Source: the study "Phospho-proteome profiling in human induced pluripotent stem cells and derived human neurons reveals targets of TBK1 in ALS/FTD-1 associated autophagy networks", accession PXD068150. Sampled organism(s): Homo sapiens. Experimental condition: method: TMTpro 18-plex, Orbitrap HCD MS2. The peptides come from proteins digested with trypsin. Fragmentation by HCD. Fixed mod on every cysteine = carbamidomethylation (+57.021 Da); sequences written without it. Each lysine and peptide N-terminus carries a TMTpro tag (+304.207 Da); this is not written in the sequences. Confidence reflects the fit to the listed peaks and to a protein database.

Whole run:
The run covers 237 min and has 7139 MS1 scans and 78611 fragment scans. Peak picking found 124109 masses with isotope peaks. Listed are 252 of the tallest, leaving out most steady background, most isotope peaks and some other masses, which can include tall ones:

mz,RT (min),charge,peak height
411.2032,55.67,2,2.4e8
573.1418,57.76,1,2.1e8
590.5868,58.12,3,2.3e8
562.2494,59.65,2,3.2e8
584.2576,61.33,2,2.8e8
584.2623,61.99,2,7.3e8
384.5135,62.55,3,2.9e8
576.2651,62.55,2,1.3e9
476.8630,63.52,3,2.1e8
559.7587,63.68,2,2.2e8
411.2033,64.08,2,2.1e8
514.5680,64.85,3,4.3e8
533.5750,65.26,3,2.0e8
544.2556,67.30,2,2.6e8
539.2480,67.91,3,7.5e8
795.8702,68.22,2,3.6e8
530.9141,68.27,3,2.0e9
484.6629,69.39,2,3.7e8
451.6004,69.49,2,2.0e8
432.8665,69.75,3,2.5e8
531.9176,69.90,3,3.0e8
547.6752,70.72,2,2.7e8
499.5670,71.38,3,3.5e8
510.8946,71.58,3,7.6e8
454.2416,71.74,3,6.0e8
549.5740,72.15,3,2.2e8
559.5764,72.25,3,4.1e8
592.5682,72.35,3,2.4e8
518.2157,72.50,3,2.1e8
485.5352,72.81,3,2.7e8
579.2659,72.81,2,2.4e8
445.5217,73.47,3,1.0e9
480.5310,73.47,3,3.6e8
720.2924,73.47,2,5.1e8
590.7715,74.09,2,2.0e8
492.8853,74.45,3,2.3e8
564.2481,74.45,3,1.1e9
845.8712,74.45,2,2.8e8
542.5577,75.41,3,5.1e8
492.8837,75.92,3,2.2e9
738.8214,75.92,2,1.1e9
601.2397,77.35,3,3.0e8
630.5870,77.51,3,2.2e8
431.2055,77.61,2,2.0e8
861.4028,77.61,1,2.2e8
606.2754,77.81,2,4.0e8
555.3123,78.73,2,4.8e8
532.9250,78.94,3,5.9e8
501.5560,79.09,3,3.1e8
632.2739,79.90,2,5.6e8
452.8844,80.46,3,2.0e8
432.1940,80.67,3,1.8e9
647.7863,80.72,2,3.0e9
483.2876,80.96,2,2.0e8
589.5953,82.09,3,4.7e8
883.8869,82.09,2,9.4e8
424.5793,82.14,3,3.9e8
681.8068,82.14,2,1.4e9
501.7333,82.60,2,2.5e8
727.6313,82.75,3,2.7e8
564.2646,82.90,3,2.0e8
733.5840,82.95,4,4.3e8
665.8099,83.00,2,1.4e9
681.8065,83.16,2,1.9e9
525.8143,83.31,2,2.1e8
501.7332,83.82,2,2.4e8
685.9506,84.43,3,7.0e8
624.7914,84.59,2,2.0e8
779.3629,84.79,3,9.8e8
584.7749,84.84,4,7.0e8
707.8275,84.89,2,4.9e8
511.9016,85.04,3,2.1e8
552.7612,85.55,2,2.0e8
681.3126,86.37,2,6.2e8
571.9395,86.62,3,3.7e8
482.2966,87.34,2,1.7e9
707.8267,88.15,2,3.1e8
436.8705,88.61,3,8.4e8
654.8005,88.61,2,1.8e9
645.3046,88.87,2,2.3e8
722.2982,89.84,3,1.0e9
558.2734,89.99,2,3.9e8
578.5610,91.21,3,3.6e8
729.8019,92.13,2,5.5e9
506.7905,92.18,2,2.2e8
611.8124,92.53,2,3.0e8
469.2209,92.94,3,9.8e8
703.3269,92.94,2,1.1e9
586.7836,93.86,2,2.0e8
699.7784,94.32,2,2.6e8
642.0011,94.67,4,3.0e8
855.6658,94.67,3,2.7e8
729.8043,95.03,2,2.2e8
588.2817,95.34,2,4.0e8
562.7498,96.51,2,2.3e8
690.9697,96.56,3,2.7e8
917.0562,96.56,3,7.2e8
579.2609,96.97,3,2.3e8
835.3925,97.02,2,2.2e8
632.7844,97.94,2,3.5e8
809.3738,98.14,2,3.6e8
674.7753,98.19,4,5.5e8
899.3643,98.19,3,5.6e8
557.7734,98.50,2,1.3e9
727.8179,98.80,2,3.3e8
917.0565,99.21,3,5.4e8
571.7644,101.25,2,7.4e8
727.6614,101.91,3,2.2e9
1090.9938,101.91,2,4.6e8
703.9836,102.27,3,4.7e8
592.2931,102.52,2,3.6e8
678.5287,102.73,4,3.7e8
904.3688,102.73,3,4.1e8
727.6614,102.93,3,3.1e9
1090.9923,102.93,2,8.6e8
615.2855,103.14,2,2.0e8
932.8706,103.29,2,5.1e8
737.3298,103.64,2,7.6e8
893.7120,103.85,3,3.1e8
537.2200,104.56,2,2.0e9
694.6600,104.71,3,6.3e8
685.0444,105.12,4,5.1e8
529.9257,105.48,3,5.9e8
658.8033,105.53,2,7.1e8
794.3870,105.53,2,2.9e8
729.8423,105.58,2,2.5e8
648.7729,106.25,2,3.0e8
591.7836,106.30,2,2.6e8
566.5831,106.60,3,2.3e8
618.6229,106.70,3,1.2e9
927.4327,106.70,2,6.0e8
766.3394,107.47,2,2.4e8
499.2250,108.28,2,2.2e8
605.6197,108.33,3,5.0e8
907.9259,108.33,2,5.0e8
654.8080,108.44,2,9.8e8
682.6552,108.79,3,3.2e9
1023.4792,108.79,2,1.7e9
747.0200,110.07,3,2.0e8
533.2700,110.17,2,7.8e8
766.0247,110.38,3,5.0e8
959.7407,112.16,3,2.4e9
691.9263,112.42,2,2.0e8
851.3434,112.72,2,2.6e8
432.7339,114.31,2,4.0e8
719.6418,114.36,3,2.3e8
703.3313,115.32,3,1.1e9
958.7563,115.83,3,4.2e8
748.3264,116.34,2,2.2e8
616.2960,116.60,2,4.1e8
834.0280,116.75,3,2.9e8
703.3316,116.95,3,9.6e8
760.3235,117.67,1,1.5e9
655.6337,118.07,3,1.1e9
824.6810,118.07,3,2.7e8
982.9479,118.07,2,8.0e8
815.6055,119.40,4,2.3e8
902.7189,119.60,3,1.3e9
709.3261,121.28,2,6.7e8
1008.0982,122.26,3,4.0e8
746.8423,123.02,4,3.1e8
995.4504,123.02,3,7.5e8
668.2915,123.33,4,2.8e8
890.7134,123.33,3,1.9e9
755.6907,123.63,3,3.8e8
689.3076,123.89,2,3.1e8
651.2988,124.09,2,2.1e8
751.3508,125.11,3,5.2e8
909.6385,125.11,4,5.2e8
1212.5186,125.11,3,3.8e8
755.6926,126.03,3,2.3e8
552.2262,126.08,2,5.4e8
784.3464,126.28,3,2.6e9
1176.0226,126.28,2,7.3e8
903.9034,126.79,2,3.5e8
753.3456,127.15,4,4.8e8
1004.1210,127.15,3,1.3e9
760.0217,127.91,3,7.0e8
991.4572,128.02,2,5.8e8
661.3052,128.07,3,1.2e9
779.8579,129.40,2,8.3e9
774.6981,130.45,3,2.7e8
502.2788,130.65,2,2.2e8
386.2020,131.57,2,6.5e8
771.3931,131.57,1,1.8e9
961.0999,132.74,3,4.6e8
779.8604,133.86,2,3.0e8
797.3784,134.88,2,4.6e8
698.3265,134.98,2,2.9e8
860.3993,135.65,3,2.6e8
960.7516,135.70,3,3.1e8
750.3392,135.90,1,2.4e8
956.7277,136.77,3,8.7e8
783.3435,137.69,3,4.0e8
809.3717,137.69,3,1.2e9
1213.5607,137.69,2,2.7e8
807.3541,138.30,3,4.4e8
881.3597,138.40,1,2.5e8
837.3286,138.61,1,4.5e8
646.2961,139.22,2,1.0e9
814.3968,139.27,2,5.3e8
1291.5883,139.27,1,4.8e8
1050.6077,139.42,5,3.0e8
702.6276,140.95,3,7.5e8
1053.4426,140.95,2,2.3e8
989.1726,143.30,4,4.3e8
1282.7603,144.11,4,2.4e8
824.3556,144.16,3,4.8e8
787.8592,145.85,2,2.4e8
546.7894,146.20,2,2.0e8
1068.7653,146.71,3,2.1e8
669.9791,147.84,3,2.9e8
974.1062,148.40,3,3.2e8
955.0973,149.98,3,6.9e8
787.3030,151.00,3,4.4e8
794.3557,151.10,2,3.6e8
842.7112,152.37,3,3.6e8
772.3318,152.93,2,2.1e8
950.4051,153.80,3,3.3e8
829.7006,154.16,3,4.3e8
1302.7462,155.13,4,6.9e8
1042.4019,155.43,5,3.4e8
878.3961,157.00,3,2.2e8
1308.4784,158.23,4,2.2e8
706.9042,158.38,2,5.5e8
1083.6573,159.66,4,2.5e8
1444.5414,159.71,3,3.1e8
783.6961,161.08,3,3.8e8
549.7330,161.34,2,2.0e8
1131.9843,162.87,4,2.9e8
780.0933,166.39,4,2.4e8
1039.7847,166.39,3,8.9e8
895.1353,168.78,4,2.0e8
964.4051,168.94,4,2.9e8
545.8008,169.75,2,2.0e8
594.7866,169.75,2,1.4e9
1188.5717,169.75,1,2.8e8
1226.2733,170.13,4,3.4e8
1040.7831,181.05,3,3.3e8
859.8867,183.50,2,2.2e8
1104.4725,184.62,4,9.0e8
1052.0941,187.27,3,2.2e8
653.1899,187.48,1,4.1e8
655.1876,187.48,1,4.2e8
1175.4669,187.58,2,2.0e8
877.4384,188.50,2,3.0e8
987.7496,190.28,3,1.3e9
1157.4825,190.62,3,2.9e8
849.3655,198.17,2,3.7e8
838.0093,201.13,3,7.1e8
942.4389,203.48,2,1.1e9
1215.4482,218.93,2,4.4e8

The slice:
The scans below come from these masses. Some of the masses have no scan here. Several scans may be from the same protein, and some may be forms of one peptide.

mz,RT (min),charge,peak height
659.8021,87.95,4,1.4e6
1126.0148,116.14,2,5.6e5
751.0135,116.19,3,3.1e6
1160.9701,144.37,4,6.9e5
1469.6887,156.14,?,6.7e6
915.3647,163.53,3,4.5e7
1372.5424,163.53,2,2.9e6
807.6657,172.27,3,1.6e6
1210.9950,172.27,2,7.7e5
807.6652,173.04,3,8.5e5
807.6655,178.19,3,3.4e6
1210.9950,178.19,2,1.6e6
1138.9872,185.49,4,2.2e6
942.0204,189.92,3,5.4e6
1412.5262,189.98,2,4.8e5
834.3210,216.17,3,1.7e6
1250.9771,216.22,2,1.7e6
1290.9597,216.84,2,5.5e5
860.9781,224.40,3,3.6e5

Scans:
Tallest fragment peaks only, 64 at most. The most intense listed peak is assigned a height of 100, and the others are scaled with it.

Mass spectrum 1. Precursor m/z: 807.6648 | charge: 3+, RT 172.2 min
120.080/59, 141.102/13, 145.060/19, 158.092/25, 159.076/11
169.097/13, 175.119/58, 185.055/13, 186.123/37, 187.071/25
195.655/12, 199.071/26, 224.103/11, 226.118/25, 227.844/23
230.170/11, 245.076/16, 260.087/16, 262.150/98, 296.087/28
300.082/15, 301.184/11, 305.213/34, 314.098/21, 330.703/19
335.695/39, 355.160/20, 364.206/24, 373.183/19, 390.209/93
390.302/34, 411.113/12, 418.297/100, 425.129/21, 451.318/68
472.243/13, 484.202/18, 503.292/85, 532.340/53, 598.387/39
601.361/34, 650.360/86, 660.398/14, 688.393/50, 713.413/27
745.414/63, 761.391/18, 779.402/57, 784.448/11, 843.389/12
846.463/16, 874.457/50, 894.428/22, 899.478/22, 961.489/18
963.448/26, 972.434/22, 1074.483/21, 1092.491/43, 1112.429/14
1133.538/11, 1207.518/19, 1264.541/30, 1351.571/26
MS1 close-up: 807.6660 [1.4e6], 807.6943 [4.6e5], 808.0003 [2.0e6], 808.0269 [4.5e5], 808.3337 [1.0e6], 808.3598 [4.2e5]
Peak identities: {"y1 +R": 175.119, "y2 +S": 262.150, "y3 +Q": 390.209, "y4 +L": 503.292, "y5 +F": 650.360, "y6 +E": 779.402, "y7 +D": 894.428, "b1 +I": 418.297, "b2 +N": 532.340, "b5 +S[Phospho]SG": 843.389, "b6 +E": 972.434, "y1-NH3": 158.092, "y3-NH3": 373.183, "y6-H2O": 761.391, "y8-H3PO4": 963.448, "y9-H3PO4": 1092.491, "y10-H3PO4": 1207.518, "y11-H3PO4": 1264.541, "y12-H3PO4": 1351.571, "b3-H3PO4": 601.361, "b4-H3PO4": 688.393, "b5-H3PO4": 745.414, "b6-H3PO4": 874.457, "b7-H3PO4": 961.489, "b9-H3PO4": 1133.538, "a1": 390.302, "int(SG)": 145.060, "int(GE-CO)": 159.076, "int(GE)": 187.071, "int(DE)": 245.076, "int(SGD)": 260.087, "F immonium": 120.080, "tag ion": 305.213}
First choice: INS[Phospho]SGESGDES[Phospho]DEFLQSR
Chance of being right: 90%
Close rivals: INSS[Phospho]GESGDES[Phospho]DEFLQSR 10%
The peaks do not settle the modification site.
From: Eukaryotic translation initiation factor 5B (EIF5B, O60841)

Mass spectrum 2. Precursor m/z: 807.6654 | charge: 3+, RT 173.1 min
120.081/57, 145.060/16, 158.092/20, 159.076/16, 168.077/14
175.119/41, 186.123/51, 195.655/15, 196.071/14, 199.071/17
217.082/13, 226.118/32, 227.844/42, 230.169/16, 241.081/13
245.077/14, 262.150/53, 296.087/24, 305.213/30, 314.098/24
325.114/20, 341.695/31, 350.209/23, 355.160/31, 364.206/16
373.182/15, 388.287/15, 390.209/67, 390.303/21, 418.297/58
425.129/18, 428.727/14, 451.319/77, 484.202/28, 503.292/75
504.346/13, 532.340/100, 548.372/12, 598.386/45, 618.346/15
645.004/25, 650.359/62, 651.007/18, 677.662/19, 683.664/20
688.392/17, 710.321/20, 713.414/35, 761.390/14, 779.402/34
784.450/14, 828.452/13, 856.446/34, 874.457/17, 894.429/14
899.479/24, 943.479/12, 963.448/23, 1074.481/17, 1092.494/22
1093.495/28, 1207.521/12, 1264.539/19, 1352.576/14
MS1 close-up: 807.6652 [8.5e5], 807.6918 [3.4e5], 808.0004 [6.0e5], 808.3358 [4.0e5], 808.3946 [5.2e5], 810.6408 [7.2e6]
Same precursor as scan 1. A modification may sit on another residue here, which would move the fragments between the two sites. Recurring here: that scan's b2, y1, y2, y3, y4, y5, y6 and y7.
Peak identities: {"y1 +R": 175.119, "y2 +S": 262.150, "y3 +Q": 390.209, "y4 +L": 503.292, "y5 +F": 650.359, "y6 +E": 779.402, "y7 +D": 894.429, "b1 +I": 418.297, "b2 +N": 532.340, "y1-NH3": 158.092, "y3-NH3": 373.182, "y6-H2O": 761.390, "y8-H3PO4": 963.448, "y9-H3PO4": 1092.494, "y10-H3PO4": 1207.521, "y11-H3PO4": 1264.539, "b4-H3PO4": 688.392, "b6-H3PO4": 874.457, "a1": 390.303, "a2": 504.346, "int(SG)": 145.060, "int(ES-H2O)": 199.071, "int(ES)": 217.082, "int(DE)": 245.077, "F immonium": 120.081, "tag ion": 305.213, "y9-H3PO4 iso1": 1093.495}
First choice: INSS[Phospho]GESGDES[Phospho]DEFLQSR
Chance of being right: 50%
Close rivals: INS[Phospho]SGESGDES[Phospho]DEFLQSR 45%
The peaks do not settle the modification site.
From: Eukaryotic translation initiation factor 5B (EIF5B, O60841)

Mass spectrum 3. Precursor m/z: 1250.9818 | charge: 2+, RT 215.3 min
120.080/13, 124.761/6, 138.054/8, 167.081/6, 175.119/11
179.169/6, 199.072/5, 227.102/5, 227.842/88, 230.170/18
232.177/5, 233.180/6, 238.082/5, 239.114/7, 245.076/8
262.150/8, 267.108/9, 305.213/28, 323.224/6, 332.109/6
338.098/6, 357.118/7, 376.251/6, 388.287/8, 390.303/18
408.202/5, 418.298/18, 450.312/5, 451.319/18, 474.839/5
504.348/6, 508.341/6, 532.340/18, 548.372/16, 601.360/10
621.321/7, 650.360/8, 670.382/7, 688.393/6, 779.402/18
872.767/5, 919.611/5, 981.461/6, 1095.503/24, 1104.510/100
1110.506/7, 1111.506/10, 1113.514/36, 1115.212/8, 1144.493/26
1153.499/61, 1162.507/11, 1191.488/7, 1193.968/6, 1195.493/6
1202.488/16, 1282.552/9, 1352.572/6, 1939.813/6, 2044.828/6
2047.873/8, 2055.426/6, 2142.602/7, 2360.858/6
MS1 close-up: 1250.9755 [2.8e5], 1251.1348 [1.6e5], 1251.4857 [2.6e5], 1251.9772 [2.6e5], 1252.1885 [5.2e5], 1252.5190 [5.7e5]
Against scan 1, this peptide measures about 79.98 Da heavier. Recurring here: scan 1's b1, b2, y1, y2, y5 and y6.
Peak identities: {"y1 +R": 175.119, "y2 +S": 262.150, "y5 +FLQ": 650.360, "y6 +E": 779.402, "y8 +SD": 981.461, "y9 +E": 1110.506, "y11 +GD": 1282.552, "b1 +I": 418.298, "b2 +N": 532.340, "b3-H3PO4": 601.360, "a1": 390.303, "a2": 504.348, "F immonium": 120.080, "tag ion": 305.213}
First choice: INS[Phospho]S[Phospho]GES[Phospho]GDESDEFLQSR
Chance of being right: 75%
Close rivals: other 25%
From: Eukaryotic translation initiation factor 5B (EIF5B, O60841), if the peptide is right

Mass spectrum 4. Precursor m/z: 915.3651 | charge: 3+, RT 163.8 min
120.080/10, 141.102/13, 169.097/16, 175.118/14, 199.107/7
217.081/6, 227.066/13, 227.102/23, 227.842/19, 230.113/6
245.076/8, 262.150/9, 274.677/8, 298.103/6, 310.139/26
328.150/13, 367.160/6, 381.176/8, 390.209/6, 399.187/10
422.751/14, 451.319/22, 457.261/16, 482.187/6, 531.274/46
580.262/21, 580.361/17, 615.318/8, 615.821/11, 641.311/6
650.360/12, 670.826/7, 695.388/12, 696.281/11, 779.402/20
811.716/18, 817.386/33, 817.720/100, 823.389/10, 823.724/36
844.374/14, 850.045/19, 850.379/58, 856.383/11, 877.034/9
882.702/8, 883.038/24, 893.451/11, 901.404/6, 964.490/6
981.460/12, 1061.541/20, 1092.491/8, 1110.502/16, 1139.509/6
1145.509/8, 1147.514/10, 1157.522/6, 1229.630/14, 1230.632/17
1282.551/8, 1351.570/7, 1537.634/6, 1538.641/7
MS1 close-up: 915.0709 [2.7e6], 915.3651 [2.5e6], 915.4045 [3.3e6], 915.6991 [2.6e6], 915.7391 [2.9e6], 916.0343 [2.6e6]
Relative to scan 1, the neutral mass is about 323.10 Da heavier. The peaks in common include scan 1's y1, y2, y3, y5 and y6.
Peak identities: {"y1 +R": 175.118, "y2 +S": 262.150, "y3 +Q": 390.209, "y5 +FL": 650.360, "y6 +E": 779.402, "y8 +SD": 981.460, "y9 +E": 1110.502, "y11 +GD": 1282.551, "b2^2+ +SR": 274.677, "y9-H2O": 1092.491, "y12-H3PO4": 1351.570, "y14-H3PO4": 1537.634, "b5-H3PO4^2+": 422.751, "prec-H3PO4^3+": 882.702, "F immonium": 120.080, "y14-H3PO4 iso1": 1538.641}
First choice: SRINS[Phospho]S[Phospho]GES[Phospho]GDESDEFLQSR
Chance of being right: 85%
Close rivals: S[Phospho]RINSS[Phospho]GES[Phospho]GDESDEFLQSR 10%
The peaks do not settle the modification site.
From: Eukaryotic translation initiation factor 5B (EIF5B, O60841)

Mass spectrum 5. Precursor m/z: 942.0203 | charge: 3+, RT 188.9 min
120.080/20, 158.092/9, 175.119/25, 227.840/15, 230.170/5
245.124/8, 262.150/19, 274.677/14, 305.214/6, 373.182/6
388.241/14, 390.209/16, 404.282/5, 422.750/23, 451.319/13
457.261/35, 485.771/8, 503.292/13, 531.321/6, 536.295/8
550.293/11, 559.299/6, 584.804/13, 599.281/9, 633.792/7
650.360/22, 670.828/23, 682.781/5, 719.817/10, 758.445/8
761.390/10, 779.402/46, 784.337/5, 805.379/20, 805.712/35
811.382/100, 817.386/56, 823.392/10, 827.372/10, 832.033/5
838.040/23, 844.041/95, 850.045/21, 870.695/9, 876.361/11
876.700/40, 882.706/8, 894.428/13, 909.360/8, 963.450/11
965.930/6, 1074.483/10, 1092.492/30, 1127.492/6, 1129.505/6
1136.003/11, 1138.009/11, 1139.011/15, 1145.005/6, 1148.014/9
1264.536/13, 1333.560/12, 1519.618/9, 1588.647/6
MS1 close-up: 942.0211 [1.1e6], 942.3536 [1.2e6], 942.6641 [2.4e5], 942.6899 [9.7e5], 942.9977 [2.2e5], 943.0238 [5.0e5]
Against scan 4, this peptide measures about 79.97 Da heavier. The peaks in common include scan 4's b2^2+, y1, y2, y3, y5 and y6.
Peak identities: {"y1 +R": 175.119, "y2 +S": 262.150, "y3 +Q": 390.209, "y4 +L": 503.292, "y5 +F": 650.360, "y6 +E": 779.402, "y7 +D": 894.428, "b2^2+ +SR": 274.677, "b4^2+ +IN": 388.241, "y1-NH3": 158.092, "y2-NH3": 245.124, "y3-NH3": 373.182, "y6-H2O": 761.390, "y8-H3PO4": 963.450, "y9-H3PO4": 1092.492, "y11-H3PO4": 1264.536, "b2-NH3": 531.321, "b4-NH3": 758.445, "b5-H3PO4^2+": 422.750, "b8-H3PO4^2+": 599.281, "b9-H3PO4^2+": 682.781, "prec-H3PO4^3+": 909.360, "F immonium": 120.080, "tag ion": 305.214}
First choice: SRINS[Phospho]S[Phospho]GES[Phospho]GDES[Phospho]DEFLQSR
Chance of being right: 99%
From: Eukaryotic translation initiation factor 5B (EIF5B, O60841)

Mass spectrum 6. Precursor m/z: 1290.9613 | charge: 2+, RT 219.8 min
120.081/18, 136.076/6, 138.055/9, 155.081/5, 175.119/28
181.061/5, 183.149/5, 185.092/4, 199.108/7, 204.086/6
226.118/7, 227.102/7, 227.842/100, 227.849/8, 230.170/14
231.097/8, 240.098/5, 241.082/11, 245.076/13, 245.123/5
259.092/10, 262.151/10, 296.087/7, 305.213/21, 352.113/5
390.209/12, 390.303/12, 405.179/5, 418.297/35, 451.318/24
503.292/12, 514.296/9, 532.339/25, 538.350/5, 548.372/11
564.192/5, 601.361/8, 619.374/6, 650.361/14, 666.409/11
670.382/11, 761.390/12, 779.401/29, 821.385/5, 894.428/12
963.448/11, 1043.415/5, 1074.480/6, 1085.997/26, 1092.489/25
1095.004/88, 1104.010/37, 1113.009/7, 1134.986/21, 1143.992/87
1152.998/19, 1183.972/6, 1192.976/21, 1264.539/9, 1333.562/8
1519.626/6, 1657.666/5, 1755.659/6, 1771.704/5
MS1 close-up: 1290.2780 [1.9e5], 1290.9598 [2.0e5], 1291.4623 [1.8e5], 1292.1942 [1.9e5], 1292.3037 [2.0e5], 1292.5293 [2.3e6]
Against scan 1, the neutral mass is about 159.94 Da heavier. Recurring here: scan 1's b2, y1, y2, y3, y4, y5, y6 and y7.
Peak identities: {"y1 +R": 175.119, "y2 +S": 262.151, "y3 +Q": 390.209, "y4 +L": 503.292, "y5 +F": 650.361, "y6 +E": 779.401, "y7 +D": 894.428, "b1 +I": 418.297, "b2 +N": 532.339, "y2-NH3": 245.123, "y6-H2O": 761.390, "y8-H3PO4": 963.448, "y8-H2O": 1043.415, "y9-H3PO4": 1092.489, "y11-H3PO4": 1264.539, "b3-H3PO4": 601.361, "a1": 390.303, "F immonium": 120.081, "tag ion": 305.213}
First choice: INS[Phospho]S[Phospho]GES[Phospho]GDES[Phospho]DEFLQSR
Chance of being right: 80%
Close rivals: other 20%
From: Eukaryotic translation initiation factor 5B (EIF5B, O60841), if the peptide is right

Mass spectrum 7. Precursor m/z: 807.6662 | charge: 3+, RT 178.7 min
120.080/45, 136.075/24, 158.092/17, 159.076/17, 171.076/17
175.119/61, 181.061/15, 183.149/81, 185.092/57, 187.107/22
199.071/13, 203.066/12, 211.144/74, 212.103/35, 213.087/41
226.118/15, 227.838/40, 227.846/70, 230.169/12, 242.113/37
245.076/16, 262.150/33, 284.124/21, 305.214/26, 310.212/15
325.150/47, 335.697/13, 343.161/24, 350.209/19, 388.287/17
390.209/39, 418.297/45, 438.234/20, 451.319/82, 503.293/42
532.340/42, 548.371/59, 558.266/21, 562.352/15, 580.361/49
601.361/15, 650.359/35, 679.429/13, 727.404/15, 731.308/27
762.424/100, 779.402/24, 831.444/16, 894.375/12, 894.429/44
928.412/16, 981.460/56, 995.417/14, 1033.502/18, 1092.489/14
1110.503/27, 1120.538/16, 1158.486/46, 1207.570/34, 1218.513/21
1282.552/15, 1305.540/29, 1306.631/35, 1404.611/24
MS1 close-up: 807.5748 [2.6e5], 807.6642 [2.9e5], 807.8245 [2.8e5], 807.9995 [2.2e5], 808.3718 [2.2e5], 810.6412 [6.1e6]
Peak identities: {"y1 +R": 175.119, "y2 +S": 262.150, "y3 +Q": 390.209, "y4 +L": 503.293, "y5 +F": 650.359, "y6 +E": 779.402, "y7 +D": 894.429, "y8 +S": 981.460, "y9 +E": 1110.503, "y11 +GD": 1282.552, "b1 +I": 418.297, "b2 +N": 532.340, "y1-NH3": 158.092, "y9-H2O": 1092.489, "b3-H3PO4": 601.361, "F immonium": 120.080, "tag ion": 305.214}
First choice: INS[Phospho]S[Phospho]GESGDESDEFLQSR
Chance of being right: 45%
Close rivals: INS[Phospho]SGES[Phospho]GDESDEFLQSR 35%; INSS[Phospho]GES[Phospho]GDESDEFLQSR 20%
The peaks do not settle the modification site.
From: Eukaryotic translation initiation factor 5B (EIF5B, O60841)

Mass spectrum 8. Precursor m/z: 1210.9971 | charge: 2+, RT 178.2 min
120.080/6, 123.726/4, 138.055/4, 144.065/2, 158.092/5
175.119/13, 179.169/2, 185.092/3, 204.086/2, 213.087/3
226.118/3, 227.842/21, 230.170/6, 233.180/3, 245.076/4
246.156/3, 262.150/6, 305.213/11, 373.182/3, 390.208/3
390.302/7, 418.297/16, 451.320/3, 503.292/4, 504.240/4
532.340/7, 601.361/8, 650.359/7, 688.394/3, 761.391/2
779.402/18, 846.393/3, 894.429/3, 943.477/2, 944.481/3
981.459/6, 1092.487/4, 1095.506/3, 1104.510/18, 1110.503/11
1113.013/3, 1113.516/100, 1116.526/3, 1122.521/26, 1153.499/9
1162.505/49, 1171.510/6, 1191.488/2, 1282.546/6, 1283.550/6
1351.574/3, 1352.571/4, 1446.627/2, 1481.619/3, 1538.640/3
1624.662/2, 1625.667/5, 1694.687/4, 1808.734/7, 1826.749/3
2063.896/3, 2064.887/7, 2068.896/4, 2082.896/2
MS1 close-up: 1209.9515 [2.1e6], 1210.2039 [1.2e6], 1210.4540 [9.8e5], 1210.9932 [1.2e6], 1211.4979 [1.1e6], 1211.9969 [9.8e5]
Same neutral mass as scan 1, at another charge, but 6 min later. A modification may sit on another residue here, which would move the fragments between the two sites. The peaks in common include scan 1's b2, y1, y2, y3, y4, y5, y6 and y7.
Peak identities: {"y1 +R": 175.119, "y2 +S": 262.150, "y3 +Q": 390.208, "y4 +L": 503.292, "y5 +F": 650.359, "y6 +E": 779.402, "y7 +D": 894.429, "y8 +S": 981.459, "y9 +E": 1110.503, "y11 +GD": 1282.546, "b1 +I": 418.297, "b2 +N": 532.340, "y1-NH3": 158.092, "y3-NH3": 373.182, "y6-H2O": 761.391, "y9-H2O": 1092.487, "y12-H3PO4": 1351.574, "y15-H3PO4": 1624.662, "b3-H3PO4": 601.361, "b4-H3PO4": 688.394, "a1": 390.302, "F immonium": 120.080, "tag ion": 305.213, "y11 iso1": 1283.550, "y12-H3PO4 iso1": 1352.571}
First choice: INS[Phospho]SGES[Phospho]GDESDEFLQSR
Chance of being right: 95%
From: Eukaryotic translation initiation factor 5B (EIF5B, O60841)

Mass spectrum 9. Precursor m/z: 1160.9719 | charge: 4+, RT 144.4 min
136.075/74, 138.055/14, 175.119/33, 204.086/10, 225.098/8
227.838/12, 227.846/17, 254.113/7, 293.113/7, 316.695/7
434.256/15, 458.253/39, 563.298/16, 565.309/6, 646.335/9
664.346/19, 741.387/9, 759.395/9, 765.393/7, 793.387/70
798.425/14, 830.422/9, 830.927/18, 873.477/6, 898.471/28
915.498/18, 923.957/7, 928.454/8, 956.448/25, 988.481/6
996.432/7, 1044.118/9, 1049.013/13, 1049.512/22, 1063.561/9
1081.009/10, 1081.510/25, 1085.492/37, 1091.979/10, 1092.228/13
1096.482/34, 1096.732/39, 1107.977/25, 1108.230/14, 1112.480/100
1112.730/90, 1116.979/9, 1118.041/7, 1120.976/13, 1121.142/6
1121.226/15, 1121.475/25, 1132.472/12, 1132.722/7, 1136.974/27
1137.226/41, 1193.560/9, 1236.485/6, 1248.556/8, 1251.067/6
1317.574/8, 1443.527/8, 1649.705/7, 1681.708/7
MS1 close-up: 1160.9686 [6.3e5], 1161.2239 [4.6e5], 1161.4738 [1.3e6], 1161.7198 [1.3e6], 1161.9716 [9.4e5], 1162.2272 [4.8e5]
Peak identities: {"y1 +R": 175.119, "y5^2+": 316.695, "y8 +PGE": 915.498, "y8^2+": 458.253, "y15^2+": 830.422, "y20^2+": 1081.009, "b1 +E": 434.256, "b2 +E": 563.298, "b3 +T": 664.346, "b4 +E": 793.387, "b5 +Y": 956.448, "b6 +E": 1085.492, "b7 +Y": 1248.556, "y8-NH3": 898.471, "y15-CH4SO^2+": 798.425, "y20-CH4SO^2+": 1049.013, "b3-H2O": 646.335, "b8-H2O": 1317.574, "a4": 765.393, "a5": 928.454, "Y immonium": 136.075, "y15^2+ iso1": 830.927, "y20-CH4SO^2+ iso1": 1049.512}
First choice: EETEYEYSGS[Phospho]EEEDDS[Phospho]HGEEGEPSSIM[Oxidation]NVPGESTLRR
Chance of being right: 35%
Close rivals: EETEYEYS[Phospho]GS[Phospho]EEEDDSHGEEGEPSSIM[Oxidation]NVPGESTLRR 30%; EETEYEYS[Phospho]GSEEEDDS[Phospho]HGEEGEPSSIM[Oxidation]NVPGESTLRR 20%; other 15%
The peaks do not settle the modification site.
From: Misshapen-like kinase 1 (MINK1, Q8N4C8)

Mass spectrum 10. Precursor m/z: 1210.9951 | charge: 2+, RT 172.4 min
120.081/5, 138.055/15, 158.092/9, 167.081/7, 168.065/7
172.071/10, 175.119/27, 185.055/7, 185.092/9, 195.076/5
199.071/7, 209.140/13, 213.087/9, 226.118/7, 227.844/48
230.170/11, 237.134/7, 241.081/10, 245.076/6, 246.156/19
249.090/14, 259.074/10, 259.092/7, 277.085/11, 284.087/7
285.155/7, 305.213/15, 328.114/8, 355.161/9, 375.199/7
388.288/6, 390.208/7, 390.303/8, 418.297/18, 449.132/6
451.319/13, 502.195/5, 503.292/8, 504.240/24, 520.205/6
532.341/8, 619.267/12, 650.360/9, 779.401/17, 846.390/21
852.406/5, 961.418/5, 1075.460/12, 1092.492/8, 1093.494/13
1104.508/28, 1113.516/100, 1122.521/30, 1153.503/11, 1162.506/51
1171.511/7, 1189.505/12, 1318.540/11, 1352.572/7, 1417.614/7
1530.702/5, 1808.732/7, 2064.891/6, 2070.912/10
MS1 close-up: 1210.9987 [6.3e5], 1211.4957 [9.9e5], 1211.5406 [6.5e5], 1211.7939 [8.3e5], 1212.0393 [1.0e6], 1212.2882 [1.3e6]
Peak identities: {"y1 +R": 175.119, "y3 +QS": 390.208, "y4 +L": 503.292, "y5 +F": 650.360, "y6 +E": 779.401, "b1 +I": 418.297, "b2 +N": 532.341, "y1-NH3": 158.092, "y9-H3PO4": 1092.492, "a1": 390.303, "F immonium": 120.081, "tag ion": 305.213}
First choice: INSS[Phospho]GESGDES[Phospho]DEFLQSR
Chance of being right: 20%
Close rivals: INS[Phospho]SGESGDES[Phospho]DEFLQSR 20%; INS[Phospho]S[Phospho]GESGDESDEFLQSR 15%; INSSGES[Phospho]GDES[Phospho]DEFLQSR 10%; other 35%
The peaks do not settle the modification site.
From: Eukaryotic translation initiation factor 5B (EIF5B, O60841), if the peptide is right

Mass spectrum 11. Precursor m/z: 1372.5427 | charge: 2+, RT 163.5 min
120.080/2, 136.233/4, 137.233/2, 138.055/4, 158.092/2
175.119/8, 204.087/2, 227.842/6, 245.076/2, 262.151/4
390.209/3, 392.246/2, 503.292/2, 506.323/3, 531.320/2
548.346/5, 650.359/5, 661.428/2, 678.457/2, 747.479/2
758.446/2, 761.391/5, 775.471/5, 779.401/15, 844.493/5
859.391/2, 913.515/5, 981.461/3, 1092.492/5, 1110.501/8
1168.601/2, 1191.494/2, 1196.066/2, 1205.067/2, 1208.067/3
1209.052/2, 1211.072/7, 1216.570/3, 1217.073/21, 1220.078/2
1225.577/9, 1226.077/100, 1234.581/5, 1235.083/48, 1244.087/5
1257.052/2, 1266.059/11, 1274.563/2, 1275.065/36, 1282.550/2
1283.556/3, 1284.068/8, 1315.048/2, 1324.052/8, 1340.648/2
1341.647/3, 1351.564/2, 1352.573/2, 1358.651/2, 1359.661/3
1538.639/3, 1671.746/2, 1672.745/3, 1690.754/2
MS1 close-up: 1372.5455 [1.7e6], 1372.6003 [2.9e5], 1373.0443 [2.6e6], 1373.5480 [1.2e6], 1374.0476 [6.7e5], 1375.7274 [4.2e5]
Same neutral mass as scan 4, at another charge and at about the same time. The peaks in common include scan 4's y1, y2, y3, y5, y6, y8, y9 and y11.
Peak identities: {"y1 +R": 175.119, "y2 +S": 262.151, "y3 +Q": 390.209, "y4 +L": 503.292, "y5 +F": 650.359, "y6 +E": 779.401, "y8 +SD": 981.461, "y9 +E": 1110.501, "y11 +GD": 1282.550, "b1 +S": 392.246, "b2 +R": 548.346, "b3 +I": 661.428, "b4 +N": 775.471, "y1-NH3": 158.092, "y6-H2O": 761.391, "y9-H2O": 1092.492, "y12-H3PO4": 1351.564, "b2-NH3": 531.320, "b4-NH3": 758.446, "b5-H3PO4": 844.493, "a4": 747.479, "F immonium": 120.080, "y11 iso1": 1283.556, "y12-H3PO4 iso1": 1352.573}
First choice: SRINS[Phospho]S[Phospho]GES[Phospho]GDESDEFLQSR
Chance of being right: 98%
From: Eukaryotic translation initiation factor 5B (EIF5B, O60841)

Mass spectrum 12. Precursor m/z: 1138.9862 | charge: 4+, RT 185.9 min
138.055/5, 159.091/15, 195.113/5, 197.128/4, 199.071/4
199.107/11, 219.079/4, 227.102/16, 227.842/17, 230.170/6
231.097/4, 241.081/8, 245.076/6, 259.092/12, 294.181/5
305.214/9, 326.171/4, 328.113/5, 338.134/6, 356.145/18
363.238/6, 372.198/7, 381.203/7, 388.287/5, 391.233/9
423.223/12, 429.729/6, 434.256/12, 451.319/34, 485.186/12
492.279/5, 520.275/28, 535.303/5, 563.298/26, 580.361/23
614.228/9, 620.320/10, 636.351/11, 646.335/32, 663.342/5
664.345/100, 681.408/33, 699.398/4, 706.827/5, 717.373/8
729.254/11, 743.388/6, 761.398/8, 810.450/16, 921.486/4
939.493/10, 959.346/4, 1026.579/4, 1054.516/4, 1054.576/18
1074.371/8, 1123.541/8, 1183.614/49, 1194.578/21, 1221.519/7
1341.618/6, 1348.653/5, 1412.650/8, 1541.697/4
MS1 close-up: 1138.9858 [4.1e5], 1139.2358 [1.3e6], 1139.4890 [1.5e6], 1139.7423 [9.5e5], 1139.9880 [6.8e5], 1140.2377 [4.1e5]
Peak identities: {"y1 +K": 451.319, "y2 +E": 580.361, "y3 +T": 681.408, "y4 +E": 810.450, "y5 +E": 939.493, "y6 +D": 1054.516, "y7 +S[Phospho]": 1221.519, "b1 +E": 434.256, "b2 +E": 563.298, "b3 +T": 664.345, "b4 +P": 761.398, "b7 +PPV": 1054.576, "b8 +E": 1183.614, "y5-H2O": 921.486, "y7-H3PO4": 1123.541, "y8-H3PO4": 1194.578, "y9-H3PO4": 1341.618, "y10-H3PO4": 1412.650, "y10-H3PO4^2+": 706.827, "y11-H3PO4": 1541.697, "b3-H2O": 646.335, "b4-H2O": 743.388, "a2": 535.303, "a3": 636.351, "a7": 1026.579, "int(PP)": 195.113, "int(PV)": 197.128, "int(TP)": 199.107, "int(AM[Oxidation])": 219.079, "int(EP)": 227.102, "int(ET)": 231.097, "int(EE-H2O)": 241.081, "int(ED)": 245.076, "int(EE)": 259.092, "int(PPV)": 294.181, "int(PVE)": 326.171, "int(EPE-H2O)": 338.134, "int(EPE)": 356.145, "int(PPPV)": 391.233, "int(PPVE)": 423.223, "int(EPEE)": 485.186, "int(PPPVE)": 520.275, "int(PEEEE)": 614.228, "int(PEEEED)": 729.254, "W immonium": 159.091, "tag ion": 305.214}
First choice: EETPPPVEPEEEEDTEDAGLDDWEAM[Oxidation]AS[Phospho]DEETEK
Chance of being right: 99%
From: Eukaryotic translation initiation factor 5B (EIF5B, O60841)

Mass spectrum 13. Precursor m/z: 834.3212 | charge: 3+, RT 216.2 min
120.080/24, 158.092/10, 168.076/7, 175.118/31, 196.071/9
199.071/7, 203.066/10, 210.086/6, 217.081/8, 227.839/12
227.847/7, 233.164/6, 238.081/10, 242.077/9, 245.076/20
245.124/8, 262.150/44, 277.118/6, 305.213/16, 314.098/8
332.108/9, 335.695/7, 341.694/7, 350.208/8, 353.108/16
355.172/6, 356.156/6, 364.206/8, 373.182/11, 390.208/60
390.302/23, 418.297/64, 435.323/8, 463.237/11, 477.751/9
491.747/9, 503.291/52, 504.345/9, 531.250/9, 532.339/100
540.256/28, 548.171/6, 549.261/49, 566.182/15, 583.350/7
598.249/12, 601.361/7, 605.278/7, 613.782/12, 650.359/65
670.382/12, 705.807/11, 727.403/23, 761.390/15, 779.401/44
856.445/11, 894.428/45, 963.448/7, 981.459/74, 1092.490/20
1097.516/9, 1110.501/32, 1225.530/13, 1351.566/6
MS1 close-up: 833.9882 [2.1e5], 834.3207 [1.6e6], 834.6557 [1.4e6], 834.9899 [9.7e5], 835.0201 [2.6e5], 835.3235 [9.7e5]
Relative to scan 8, the neutral mass is about 79.96 Da heavier. Recurring here: that scan's y2, y3, y4, y5, y6, y7, y8 and y9.
Peak identities: {"y1 +R": 175.118, "y2 +S": 262.150, "y3 +Q": 390.208, "y4 +L": 503.291, "y5 +F": 650.359, "y6 +E": 779.401, "y7 +D": 894.428, "y8 +S": 981.459, "y9 +E": 1110.501, "y10 +D": 1225.530, "b1 +I": 418.297, "b2 +N": 532.339, "y1-NH3": 158.092, "y2-NH3": 245.124, "y3-NH3": 373.182, "y6-H2O": 761.390, "y8-H2O": 963.448, "y9-H2O": 1092.490, "y12-H3PO4": 1351.566, "b3-H3PO4": 601.361, "a1": 390.302, "a2": 504.345, "int(ES-H2O)": 199.071, "int(SD)": 203.066, "int(ES)": 217.081, "int(DE)": 245.076, "int(EF)": 277.118, "int(DES-H2O)": 314.098, "int(DES)": 332.108, "F immonium": 120.080, "tag ion": 305.213}
First choice: INS[Phospho]S[Phospho]GES[Phospho]GDESDEFLQSR
Chance of being right: 95%
From: Eukaryotic translation initiation factor 5B (EIF5B, O60841)

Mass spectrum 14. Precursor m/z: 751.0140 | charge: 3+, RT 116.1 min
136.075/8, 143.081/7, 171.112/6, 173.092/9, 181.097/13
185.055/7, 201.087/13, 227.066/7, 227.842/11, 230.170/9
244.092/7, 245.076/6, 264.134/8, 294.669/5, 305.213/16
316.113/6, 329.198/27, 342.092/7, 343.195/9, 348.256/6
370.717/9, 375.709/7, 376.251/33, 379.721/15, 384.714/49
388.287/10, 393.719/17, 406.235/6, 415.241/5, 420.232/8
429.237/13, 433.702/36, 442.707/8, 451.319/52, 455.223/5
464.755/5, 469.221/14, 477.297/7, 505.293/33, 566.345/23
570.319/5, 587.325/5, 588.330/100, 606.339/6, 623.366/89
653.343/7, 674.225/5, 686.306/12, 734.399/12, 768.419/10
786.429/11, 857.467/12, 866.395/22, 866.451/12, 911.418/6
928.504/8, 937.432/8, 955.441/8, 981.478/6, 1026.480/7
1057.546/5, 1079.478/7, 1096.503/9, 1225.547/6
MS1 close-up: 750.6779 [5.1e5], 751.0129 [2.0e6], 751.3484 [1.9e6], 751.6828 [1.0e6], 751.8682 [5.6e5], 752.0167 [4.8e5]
Peak identities: {"y1 +K": 451.319, "y2 +D": 566.345, "y3 +G": 623.366, "y5 +NE": 866.451, "y6 +D": 981.478, "y7 +D": 1096.503, "y8 +E": 1225.547, "b1 +A": 376.251, "b2 +E": 505.293, "b3 +T[Phospho]": 686.306, "b6 +PTA": 955.441, "b7 +A": 1026.480, "y3-NH3": 606.339, "y4-H2O": 734.399, "y7-NH3": 1079.478, "b3-H3PO4": 588.330, "b5-H3PO4": 786.429, "b5-H2O": 866.395, "b6-H3PO4": 857.467, "b6-H2O": 937.432, "b7-H3PO4": 928.504, "b8-H3PO4": 1057.546, "a1": 348.256, "a2": 477.297, "int(AA)": 143.081, "int(TA)": 173.092, "int(AE)": 201.087, "int(ED-H2O)": 227.066, "int(NE)": 244.092, "int(ED)": 245.076, "int(AED)": 316.113, "tag ion": 305.213}
First choice: AET[Phospho]PTAAEDDNEGDK
Chance of being right: 99%
From: Eukaryotic translation initiation factor 5B (EIF5B, O60841)

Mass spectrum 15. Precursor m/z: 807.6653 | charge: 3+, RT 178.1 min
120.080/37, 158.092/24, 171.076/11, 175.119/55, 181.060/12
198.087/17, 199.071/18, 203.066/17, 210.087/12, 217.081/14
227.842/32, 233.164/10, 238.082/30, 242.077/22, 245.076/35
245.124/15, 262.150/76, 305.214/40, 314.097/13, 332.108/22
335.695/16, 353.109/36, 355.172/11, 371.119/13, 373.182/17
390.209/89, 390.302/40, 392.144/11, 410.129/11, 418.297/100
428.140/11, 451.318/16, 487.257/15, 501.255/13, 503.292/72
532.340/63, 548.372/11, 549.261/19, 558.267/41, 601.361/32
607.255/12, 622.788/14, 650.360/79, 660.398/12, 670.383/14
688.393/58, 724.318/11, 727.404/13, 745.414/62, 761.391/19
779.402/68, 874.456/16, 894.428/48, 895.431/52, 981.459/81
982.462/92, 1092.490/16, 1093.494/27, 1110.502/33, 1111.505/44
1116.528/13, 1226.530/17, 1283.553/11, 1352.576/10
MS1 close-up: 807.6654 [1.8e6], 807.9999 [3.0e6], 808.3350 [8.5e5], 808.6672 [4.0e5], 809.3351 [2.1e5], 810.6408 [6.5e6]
Same precursor as scan 1, but 6 min later. A modification may sit on another residue here, which would move the fragments between the two sites. The peaks in common include that scan's b2, y1, y2, y3, y4, y5, y6 and y7.
Peak identities: {"y1 +R": 175.119, "y2 +S": 262.150, "y3 +Q": 390.209, "y4 +L": 503.292, "y5 +F": 650.360, "y6 +E": 779.402, "y7 +D": 894.428, "y8 +S": 981.459, "y9 +E": 1110.502, "b1 +I": 418.297, "b2 +N": 532.340, "y1-NH3": 158.092, "y2-NH3": 245.124, "y3-NH3": 373.182, "y6-H2O": 761.391, "y9-H2O": 1092.490, "b3-H3PO4": 601.361, "b4-H3PO4": 688.393, "b5-H3PO4": 745.414, "b6-H3PO4": 874.456, "a1": 390.302, "int(ES-H2O)": 199.071, "int(SD)": 203.066, "int(ES)": 217.081, "int(DE)": 245.076, "int(DES-H2O)": 314.097, "int(DES)": 332.108, "int(DEF)": 392.144, "F immonium": 120.080, "tag ion": 305.214, "y7 iso1": 895.431, "y8 iso1": 982.462, "y9 iso1": 1111.505}
First choice: INS[Phospho]SGES[Phospho]GDESDEFLQSR
Chance of being right: 60%
Close rivals: INSS[Phospho]GES[Phospho]GDESDEFLQSR 35%
The peaks do not settle the modification site.
From: Eukaryotic translation initiation factor 5B (EIF5B, O60841)

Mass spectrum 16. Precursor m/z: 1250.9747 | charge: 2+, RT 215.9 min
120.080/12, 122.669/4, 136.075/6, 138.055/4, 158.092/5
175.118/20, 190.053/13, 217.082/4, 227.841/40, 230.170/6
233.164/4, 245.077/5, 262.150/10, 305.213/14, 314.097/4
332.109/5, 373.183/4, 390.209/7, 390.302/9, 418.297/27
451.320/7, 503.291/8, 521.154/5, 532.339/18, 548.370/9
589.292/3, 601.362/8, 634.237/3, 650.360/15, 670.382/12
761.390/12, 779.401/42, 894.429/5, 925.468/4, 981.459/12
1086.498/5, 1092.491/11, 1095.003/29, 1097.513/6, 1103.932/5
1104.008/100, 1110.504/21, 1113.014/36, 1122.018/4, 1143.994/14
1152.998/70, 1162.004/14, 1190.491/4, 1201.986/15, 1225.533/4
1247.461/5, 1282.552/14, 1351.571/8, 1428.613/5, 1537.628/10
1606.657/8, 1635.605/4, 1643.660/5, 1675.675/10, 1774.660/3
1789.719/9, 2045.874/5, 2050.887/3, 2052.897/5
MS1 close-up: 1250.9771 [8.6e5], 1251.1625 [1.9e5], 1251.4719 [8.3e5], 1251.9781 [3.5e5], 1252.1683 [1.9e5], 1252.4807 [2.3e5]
The same neutral mass as scan 13, at another charge and at about the same time. The peaks in common include that scan's y3, y4, y5, y6, y7, y8, y9 and y10.
Peak identities: {"y1 +R": 175.118, "y2 +S": 262.150, "y3 +Q": 390.209, "y4 +L": 503.291, "y5 +F": 650.360, "y6 +E": 779.401, "y7 +D": 894.429, "y8 +S": 981.459, "y9 +E": 1110.504, "y10 +D": 1225.533, "y11 +G": 1282.552, "y14 +GES[Phospho]": 1635.605, "b1 +I": 418.297, "b2 +N": 532.339, "y1-NH3": 158.092, "y3-NH3": 373.183, "y6-H2O": 761.390, "y9-H2O": 1092.491, "y12-H3PO4": 1351.571, "y14-H3PO4": 1537.628, "b3-H3PO4": 601.362, "a1": 390.302, "prec-H3PO4^2+": 1201.986, "int(DES-H2O)": 314.097, "int(DES)": 332.109, "F immonium": 120.080, "tag ion": 305.213}
First choice: INS[Phospho]S[Phospho]GES[Phospho]GDESDEFLQSR
Chance of being right: 99%
From: Eukaryotic translation initiation factor 5B (EIF5B, O60841)

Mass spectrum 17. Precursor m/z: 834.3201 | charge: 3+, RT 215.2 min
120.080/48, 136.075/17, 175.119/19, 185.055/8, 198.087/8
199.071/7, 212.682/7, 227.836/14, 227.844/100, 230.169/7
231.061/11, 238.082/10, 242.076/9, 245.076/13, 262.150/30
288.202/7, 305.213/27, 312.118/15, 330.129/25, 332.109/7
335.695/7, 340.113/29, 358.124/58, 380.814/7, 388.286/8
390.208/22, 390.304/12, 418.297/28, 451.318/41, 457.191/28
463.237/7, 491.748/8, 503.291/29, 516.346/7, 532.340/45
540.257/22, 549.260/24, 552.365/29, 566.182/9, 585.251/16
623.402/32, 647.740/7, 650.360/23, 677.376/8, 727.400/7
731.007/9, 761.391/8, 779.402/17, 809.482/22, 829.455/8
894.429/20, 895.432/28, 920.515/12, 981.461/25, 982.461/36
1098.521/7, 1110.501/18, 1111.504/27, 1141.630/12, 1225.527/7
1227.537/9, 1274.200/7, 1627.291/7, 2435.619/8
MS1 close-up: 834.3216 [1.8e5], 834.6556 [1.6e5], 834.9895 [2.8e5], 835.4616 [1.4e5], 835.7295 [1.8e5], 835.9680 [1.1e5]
Same precursor as scan 13. Recurring here: scan 13's y3, y4, y5, y6, y7, y8, y9 and y10.
Peak identities: {"y1 +R": 175.119, "y2 +S": 262.150, "y3 +Q": 390.208, "y4 +L": 503.291, "y5 +F": 650.360, "y6 +E": 779.402, "y7 +D": 894.429, "y8 +S": 981.461, "y9 +E": 1110.501, "y10 +D": 1225.527, "b1 +I": 418.297, "b2 +N": 532.340, "y6-H2O": 761.391, "a1": 390.304, "int(DES)": 332.109, "F immonium": 120.080, "tag ion": 305.213}
First choice: INS[Phospho]S[Phospho]GES[Phospho]GDESDEFLQSR
Chance of being right: 90%
From: Eukaryotic translation initiation factor 5B (EIF5B, O60841)

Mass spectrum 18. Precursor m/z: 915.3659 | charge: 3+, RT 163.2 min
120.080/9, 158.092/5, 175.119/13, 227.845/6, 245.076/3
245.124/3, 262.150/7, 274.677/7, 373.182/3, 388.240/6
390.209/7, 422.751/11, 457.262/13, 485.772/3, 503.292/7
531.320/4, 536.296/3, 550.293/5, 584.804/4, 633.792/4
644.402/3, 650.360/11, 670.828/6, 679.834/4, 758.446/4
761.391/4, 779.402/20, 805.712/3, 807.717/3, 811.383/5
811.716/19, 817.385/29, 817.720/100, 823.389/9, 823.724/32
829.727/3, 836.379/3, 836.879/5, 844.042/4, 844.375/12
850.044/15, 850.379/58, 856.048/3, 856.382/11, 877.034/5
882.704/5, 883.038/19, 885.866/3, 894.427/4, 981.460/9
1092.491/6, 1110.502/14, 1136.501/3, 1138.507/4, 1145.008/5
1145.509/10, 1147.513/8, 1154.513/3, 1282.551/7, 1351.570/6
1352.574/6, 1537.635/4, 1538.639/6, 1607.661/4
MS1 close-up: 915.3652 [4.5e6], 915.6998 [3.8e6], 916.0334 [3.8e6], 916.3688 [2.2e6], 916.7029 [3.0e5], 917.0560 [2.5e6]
The same precursor as scan 4. Recurring here: that scan's y1, y2, y3, y5, y6, y8, y9 and y11.
Peak identities: {"y1 +R": 175.119, "y2 +S": 262.150, "y3 +Q": 390.209, "y4 +L": 503.292, "y5 +F": 650.360, "y6 +E": 779.402, "y7 +D": 894.427, "y8 +S": 981.460, "y9 +E": 1110.502, "y11 +GD": 1282.551, "b2^2+ +SR": 274.677, "b4^2+ +IN": 388.240, "y1-NH3": 158.092, "y2-NH3": 245.124, "y3-NH3": 373.182, "y6-H2O": 761.391, "y9-H2O": 1092.491, "y12-H3PO4": 1351.570, "y14-H3PO4": 1537.635, "b2-NH3": 531.320, "b3-NH3": 644.402, "b4-NH3": 758.446, "b5-H3PO4^2+": 422.751, "prec-H3PO4^3+": 882.704, "F immonium": 120.080, "y12-H3PO4 iso1": 1352.574, "y14-H3PO4 iso1": 1538.639}
First choice: SRINS[Phospho]S[Phospho]GES[Phospho]GDESDEFLQSR
Chance of being right: 99%
From: Eukaryotic translation initiation factor 5B (EIF5B, O60841)

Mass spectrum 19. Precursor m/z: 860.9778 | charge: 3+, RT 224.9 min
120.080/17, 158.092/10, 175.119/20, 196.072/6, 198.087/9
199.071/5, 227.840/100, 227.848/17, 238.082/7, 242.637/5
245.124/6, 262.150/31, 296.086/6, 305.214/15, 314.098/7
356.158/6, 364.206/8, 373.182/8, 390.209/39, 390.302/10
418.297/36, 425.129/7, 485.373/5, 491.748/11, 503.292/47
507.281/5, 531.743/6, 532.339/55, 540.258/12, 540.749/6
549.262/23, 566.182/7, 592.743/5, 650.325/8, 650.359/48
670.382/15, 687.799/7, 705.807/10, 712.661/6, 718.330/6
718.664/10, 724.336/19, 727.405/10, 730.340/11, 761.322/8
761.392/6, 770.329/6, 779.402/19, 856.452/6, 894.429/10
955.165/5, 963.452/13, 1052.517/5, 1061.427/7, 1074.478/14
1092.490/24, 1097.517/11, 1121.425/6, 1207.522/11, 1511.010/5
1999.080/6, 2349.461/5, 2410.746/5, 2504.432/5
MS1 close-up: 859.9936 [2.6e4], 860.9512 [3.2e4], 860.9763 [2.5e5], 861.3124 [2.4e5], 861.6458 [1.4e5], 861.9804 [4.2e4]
Compared with scan 13, the neutral mass is about 79.97 Da heavier. Recurring here: scan 13's b2, y1, y2, y3, y4, y5, y6 and y7. Moved by the same mass: scan 13's y8 to 1061.427.
Peak identities: {"y1 +R": 175.119, "y2 +S": 262.150, "y3 +Q": 390.209, "y4 +L": 503.292, "y5 +F": 650.359, "y6 +E": 779.402, "y7 +D": 894.429, "y8 +S[Phospho]": 1061.427, "b1 +I": 418.297, "b2 +N": 532.339, "y1-NH3": 158.092, "y2-NH3": 245.124, "y3-NH3": 373.182, "y6-H2O": 761.392, "y8-H3PO4": 963.452, "y9-H3PO4": 1092.490, "y10-H3PO4": 1207.522, "b7-H3PO4": 1121.425, "a1": 390.302, "F immonium": 120.080, "tag ion": 305.214}
First choice: INS[Phospho]S[Phospho]GES[Phospho]GDES[Phospho]DEFLQSR
Chance of being right: 95%
From: Eukaryotic translation initiation factor 5B (EIF5B, O60841)

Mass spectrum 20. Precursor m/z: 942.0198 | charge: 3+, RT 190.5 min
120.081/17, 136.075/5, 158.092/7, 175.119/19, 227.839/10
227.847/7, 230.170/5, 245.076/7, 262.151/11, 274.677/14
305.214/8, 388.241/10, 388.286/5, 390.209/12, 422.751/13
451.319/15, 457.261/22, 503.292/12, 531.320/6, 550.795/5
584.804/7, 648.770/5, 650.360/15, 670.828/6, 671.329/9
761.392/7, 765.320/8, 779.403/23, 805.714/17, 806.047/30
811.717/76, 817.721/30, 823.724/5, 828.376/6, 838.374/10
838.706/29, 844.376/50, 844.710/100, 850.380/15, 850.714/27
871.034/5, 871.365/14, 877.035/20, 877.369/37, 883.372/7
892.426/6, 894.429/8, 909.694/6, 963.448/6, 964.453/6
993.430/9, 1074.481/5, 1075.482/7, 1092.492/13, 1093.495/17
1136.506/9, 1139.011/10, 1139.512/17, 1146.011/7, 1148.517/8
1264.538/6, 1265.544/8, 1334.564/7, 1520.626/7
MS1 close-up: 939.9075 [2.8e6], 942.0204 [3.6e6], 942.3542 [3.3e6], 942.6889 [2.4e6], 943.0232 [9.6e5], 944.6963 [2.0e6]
The same precursor as scan 5, but 2 min later. Shared peaks include scan 5's b4^2+, y1, y2, y3, y4, y5, y6 and y7.
Peak identities: {"y1 +R": 175.119, "y2 +S": 262.151, "y3 +Q": 390.209, "y4 +L": 503.292, "y5 +F": 650.360, "y6 +E": 779.403, "y7 +D": 894.429, "b2^2+ +SR": 274.677, "b4^2+ +IN": 388.241, "y1-NH3": 158.092, "y6-H2O": 761.392, "y8-H3PO4": 963.448, "y9-H3PO4": 1092.492, "y11-H3PO4": 1264.538, "b2-NH3": 531.320, "b5-H3PO4^2+": 422.751, "F immonium": 120.081, "tag ion": 305.214, "y8-H3PO4 iso1": 964.453, "y9-H3PO4 iso1": 1093.495, "y11-H3PO4 iso1": 1265.544}
First choice: SRINS[Phospho]S[Phospho]GES[Phospho]GDES[Phospho]DEFLQSR
Chance of being right: 99%
From: Eukaryotic translation initiation factor 5B (EIF5B, O60841)

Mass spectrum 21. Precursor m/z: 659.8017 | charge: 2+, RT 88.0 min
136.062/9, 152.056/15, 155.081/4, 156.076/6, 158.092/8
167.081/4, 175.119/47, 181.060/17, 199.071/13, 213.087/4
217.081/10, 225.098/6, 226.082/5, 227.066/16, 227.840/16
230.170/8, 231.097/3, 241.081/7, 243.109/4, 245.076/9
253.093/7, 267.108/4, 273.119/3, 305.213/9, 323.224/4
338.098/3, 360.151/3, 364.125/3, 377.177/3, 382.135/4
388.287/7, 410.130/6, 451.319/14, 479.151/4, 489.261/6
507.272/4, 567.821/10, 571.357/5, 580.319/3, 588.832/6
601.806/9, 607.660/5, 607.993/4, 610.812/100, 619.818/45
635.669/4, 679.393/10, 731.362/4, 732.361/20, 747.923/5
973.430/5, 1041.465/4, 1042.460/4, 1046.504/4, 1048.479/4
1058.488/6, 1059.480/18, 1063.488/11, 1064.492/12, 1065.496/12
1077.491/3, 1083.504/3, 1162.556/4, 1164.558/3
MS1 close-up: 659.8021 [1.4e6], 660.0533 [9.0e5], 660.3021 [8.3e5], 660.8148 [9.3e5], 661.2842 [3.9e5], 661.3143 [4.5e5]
Peak identities: {"y1 +R": 175.119, "y3 +SD": 377.177, "y6 +NQI": 732.361, "y1-NH3": 158.092, "y2-NH3": 273.119, "y3-NH3": 360.151, "b2-H3PO4": 489.261, "b4-H3PO4": 731.362, "b7-H3PO4": 1046.504, "prec-H3PO4^2+": 610.812, "tag ion": 305.213}
First choice: S[Phospho]DNQISDR
Chance of being right: 75%
Close rivals: other 25%
From: Cytospin-A (SPECC1L, Q69YQ0), if the peptide is right

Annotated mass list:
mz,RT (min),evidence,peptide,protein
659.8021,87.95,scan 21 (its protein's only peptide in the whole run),S[Phospho]DNQISDR (uncertain),"SPECC1L, if the peptide is right (rests on one peptide)"
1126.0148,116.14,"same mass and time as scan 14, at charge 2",AET[Phospho]PTAAEDDNEGDK,EIF5B
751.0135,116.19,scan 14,AET[Phospho]PTAAEDDNEGDK,EIF5B
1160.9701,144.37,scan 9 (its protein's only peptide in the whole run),EETEYEYSGS[Phospho]EEEDDS[Phospho]HGEEGEPSSIM[Oxidation]NVPGESTLRR (site uncertain),MINK1 (rests on one peptide)
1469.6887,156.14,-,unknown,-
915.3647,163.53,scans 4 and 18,SRINS[Phospho]S[Phospho]GES[Phospho]GDESDEFLQSR,EIF5B
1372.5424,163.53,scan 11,SRINS[Phospho]S[Phospho]GES[Phospho]GDESDEFLQSR,EIF5B
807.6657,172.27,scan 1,INS[Phospho]SGESGDES[Phospho]DEFLQSR (site uncertain),EIF5B
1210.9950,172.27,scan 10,INSS[Phospho]GESGDES[Phospho]DEFLQSR (only a guess),"EIF5B, if the peptide is right"
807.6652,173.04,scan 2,INSS[Phospho]GESGDES[Phospho]DEFLQSR (site uncertain),EIF5B
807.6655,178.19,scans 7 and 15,INS[Phospho]SGES[Phospho]GDESDEFLQSR (site uncertain),EIF5B
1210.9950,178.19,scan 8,INS[Phospho]SGES[Phospho]GDESDEFLQSR,EIF5B
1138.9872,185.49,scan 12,EETPPPVEPEEEEDTEDAGLDDWEAM[Oxidation]AS[Phospho]DEETEK,EIF5B
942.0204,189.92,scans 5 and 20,SRINS[Phospho]S[Phospho]GES[Phospho]GDES[Phospho]DEFLQSR,EIF5B
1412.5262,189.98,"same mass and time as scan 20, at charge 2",SRINS[Phospho]S[Phospho]GES[Phospho]GDES[Phospho]DEFLQSR,EIF5B
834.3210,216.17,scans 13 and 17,INS[Phospho]S[Phospho]GES[Phospho]GDESDEFLQSR,EIF5B
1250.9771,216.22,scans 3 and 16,INS[Phospho]S[Phospho]GES[Phospho]GDESDEFLQSR,EIF5B
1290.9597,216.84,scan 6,INS[Phospho]S[Phospho]GES[Phospho]GDES[Phospho]DEFLQSR (uncertain),"EIF5B, if the peptide is right"
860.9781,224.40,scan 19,INS[Phospho]S[Phospho]GES[Phospho]GDES[Phospho]DEFLQSR,EIF5B

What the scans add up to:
- Scans 1, 2, 4, 5, 7, 8, 11, 12, 13, 14, 15, 16, 17, 18, 19 and 20: 4 peptides of Eukaryotic translation initiation factor 5B (EIF5B, O60841). These scans cover residues 178-197, 299-313 and 484-517 of its 1220 residues. Scans 3, 6 and 10 may belong here too.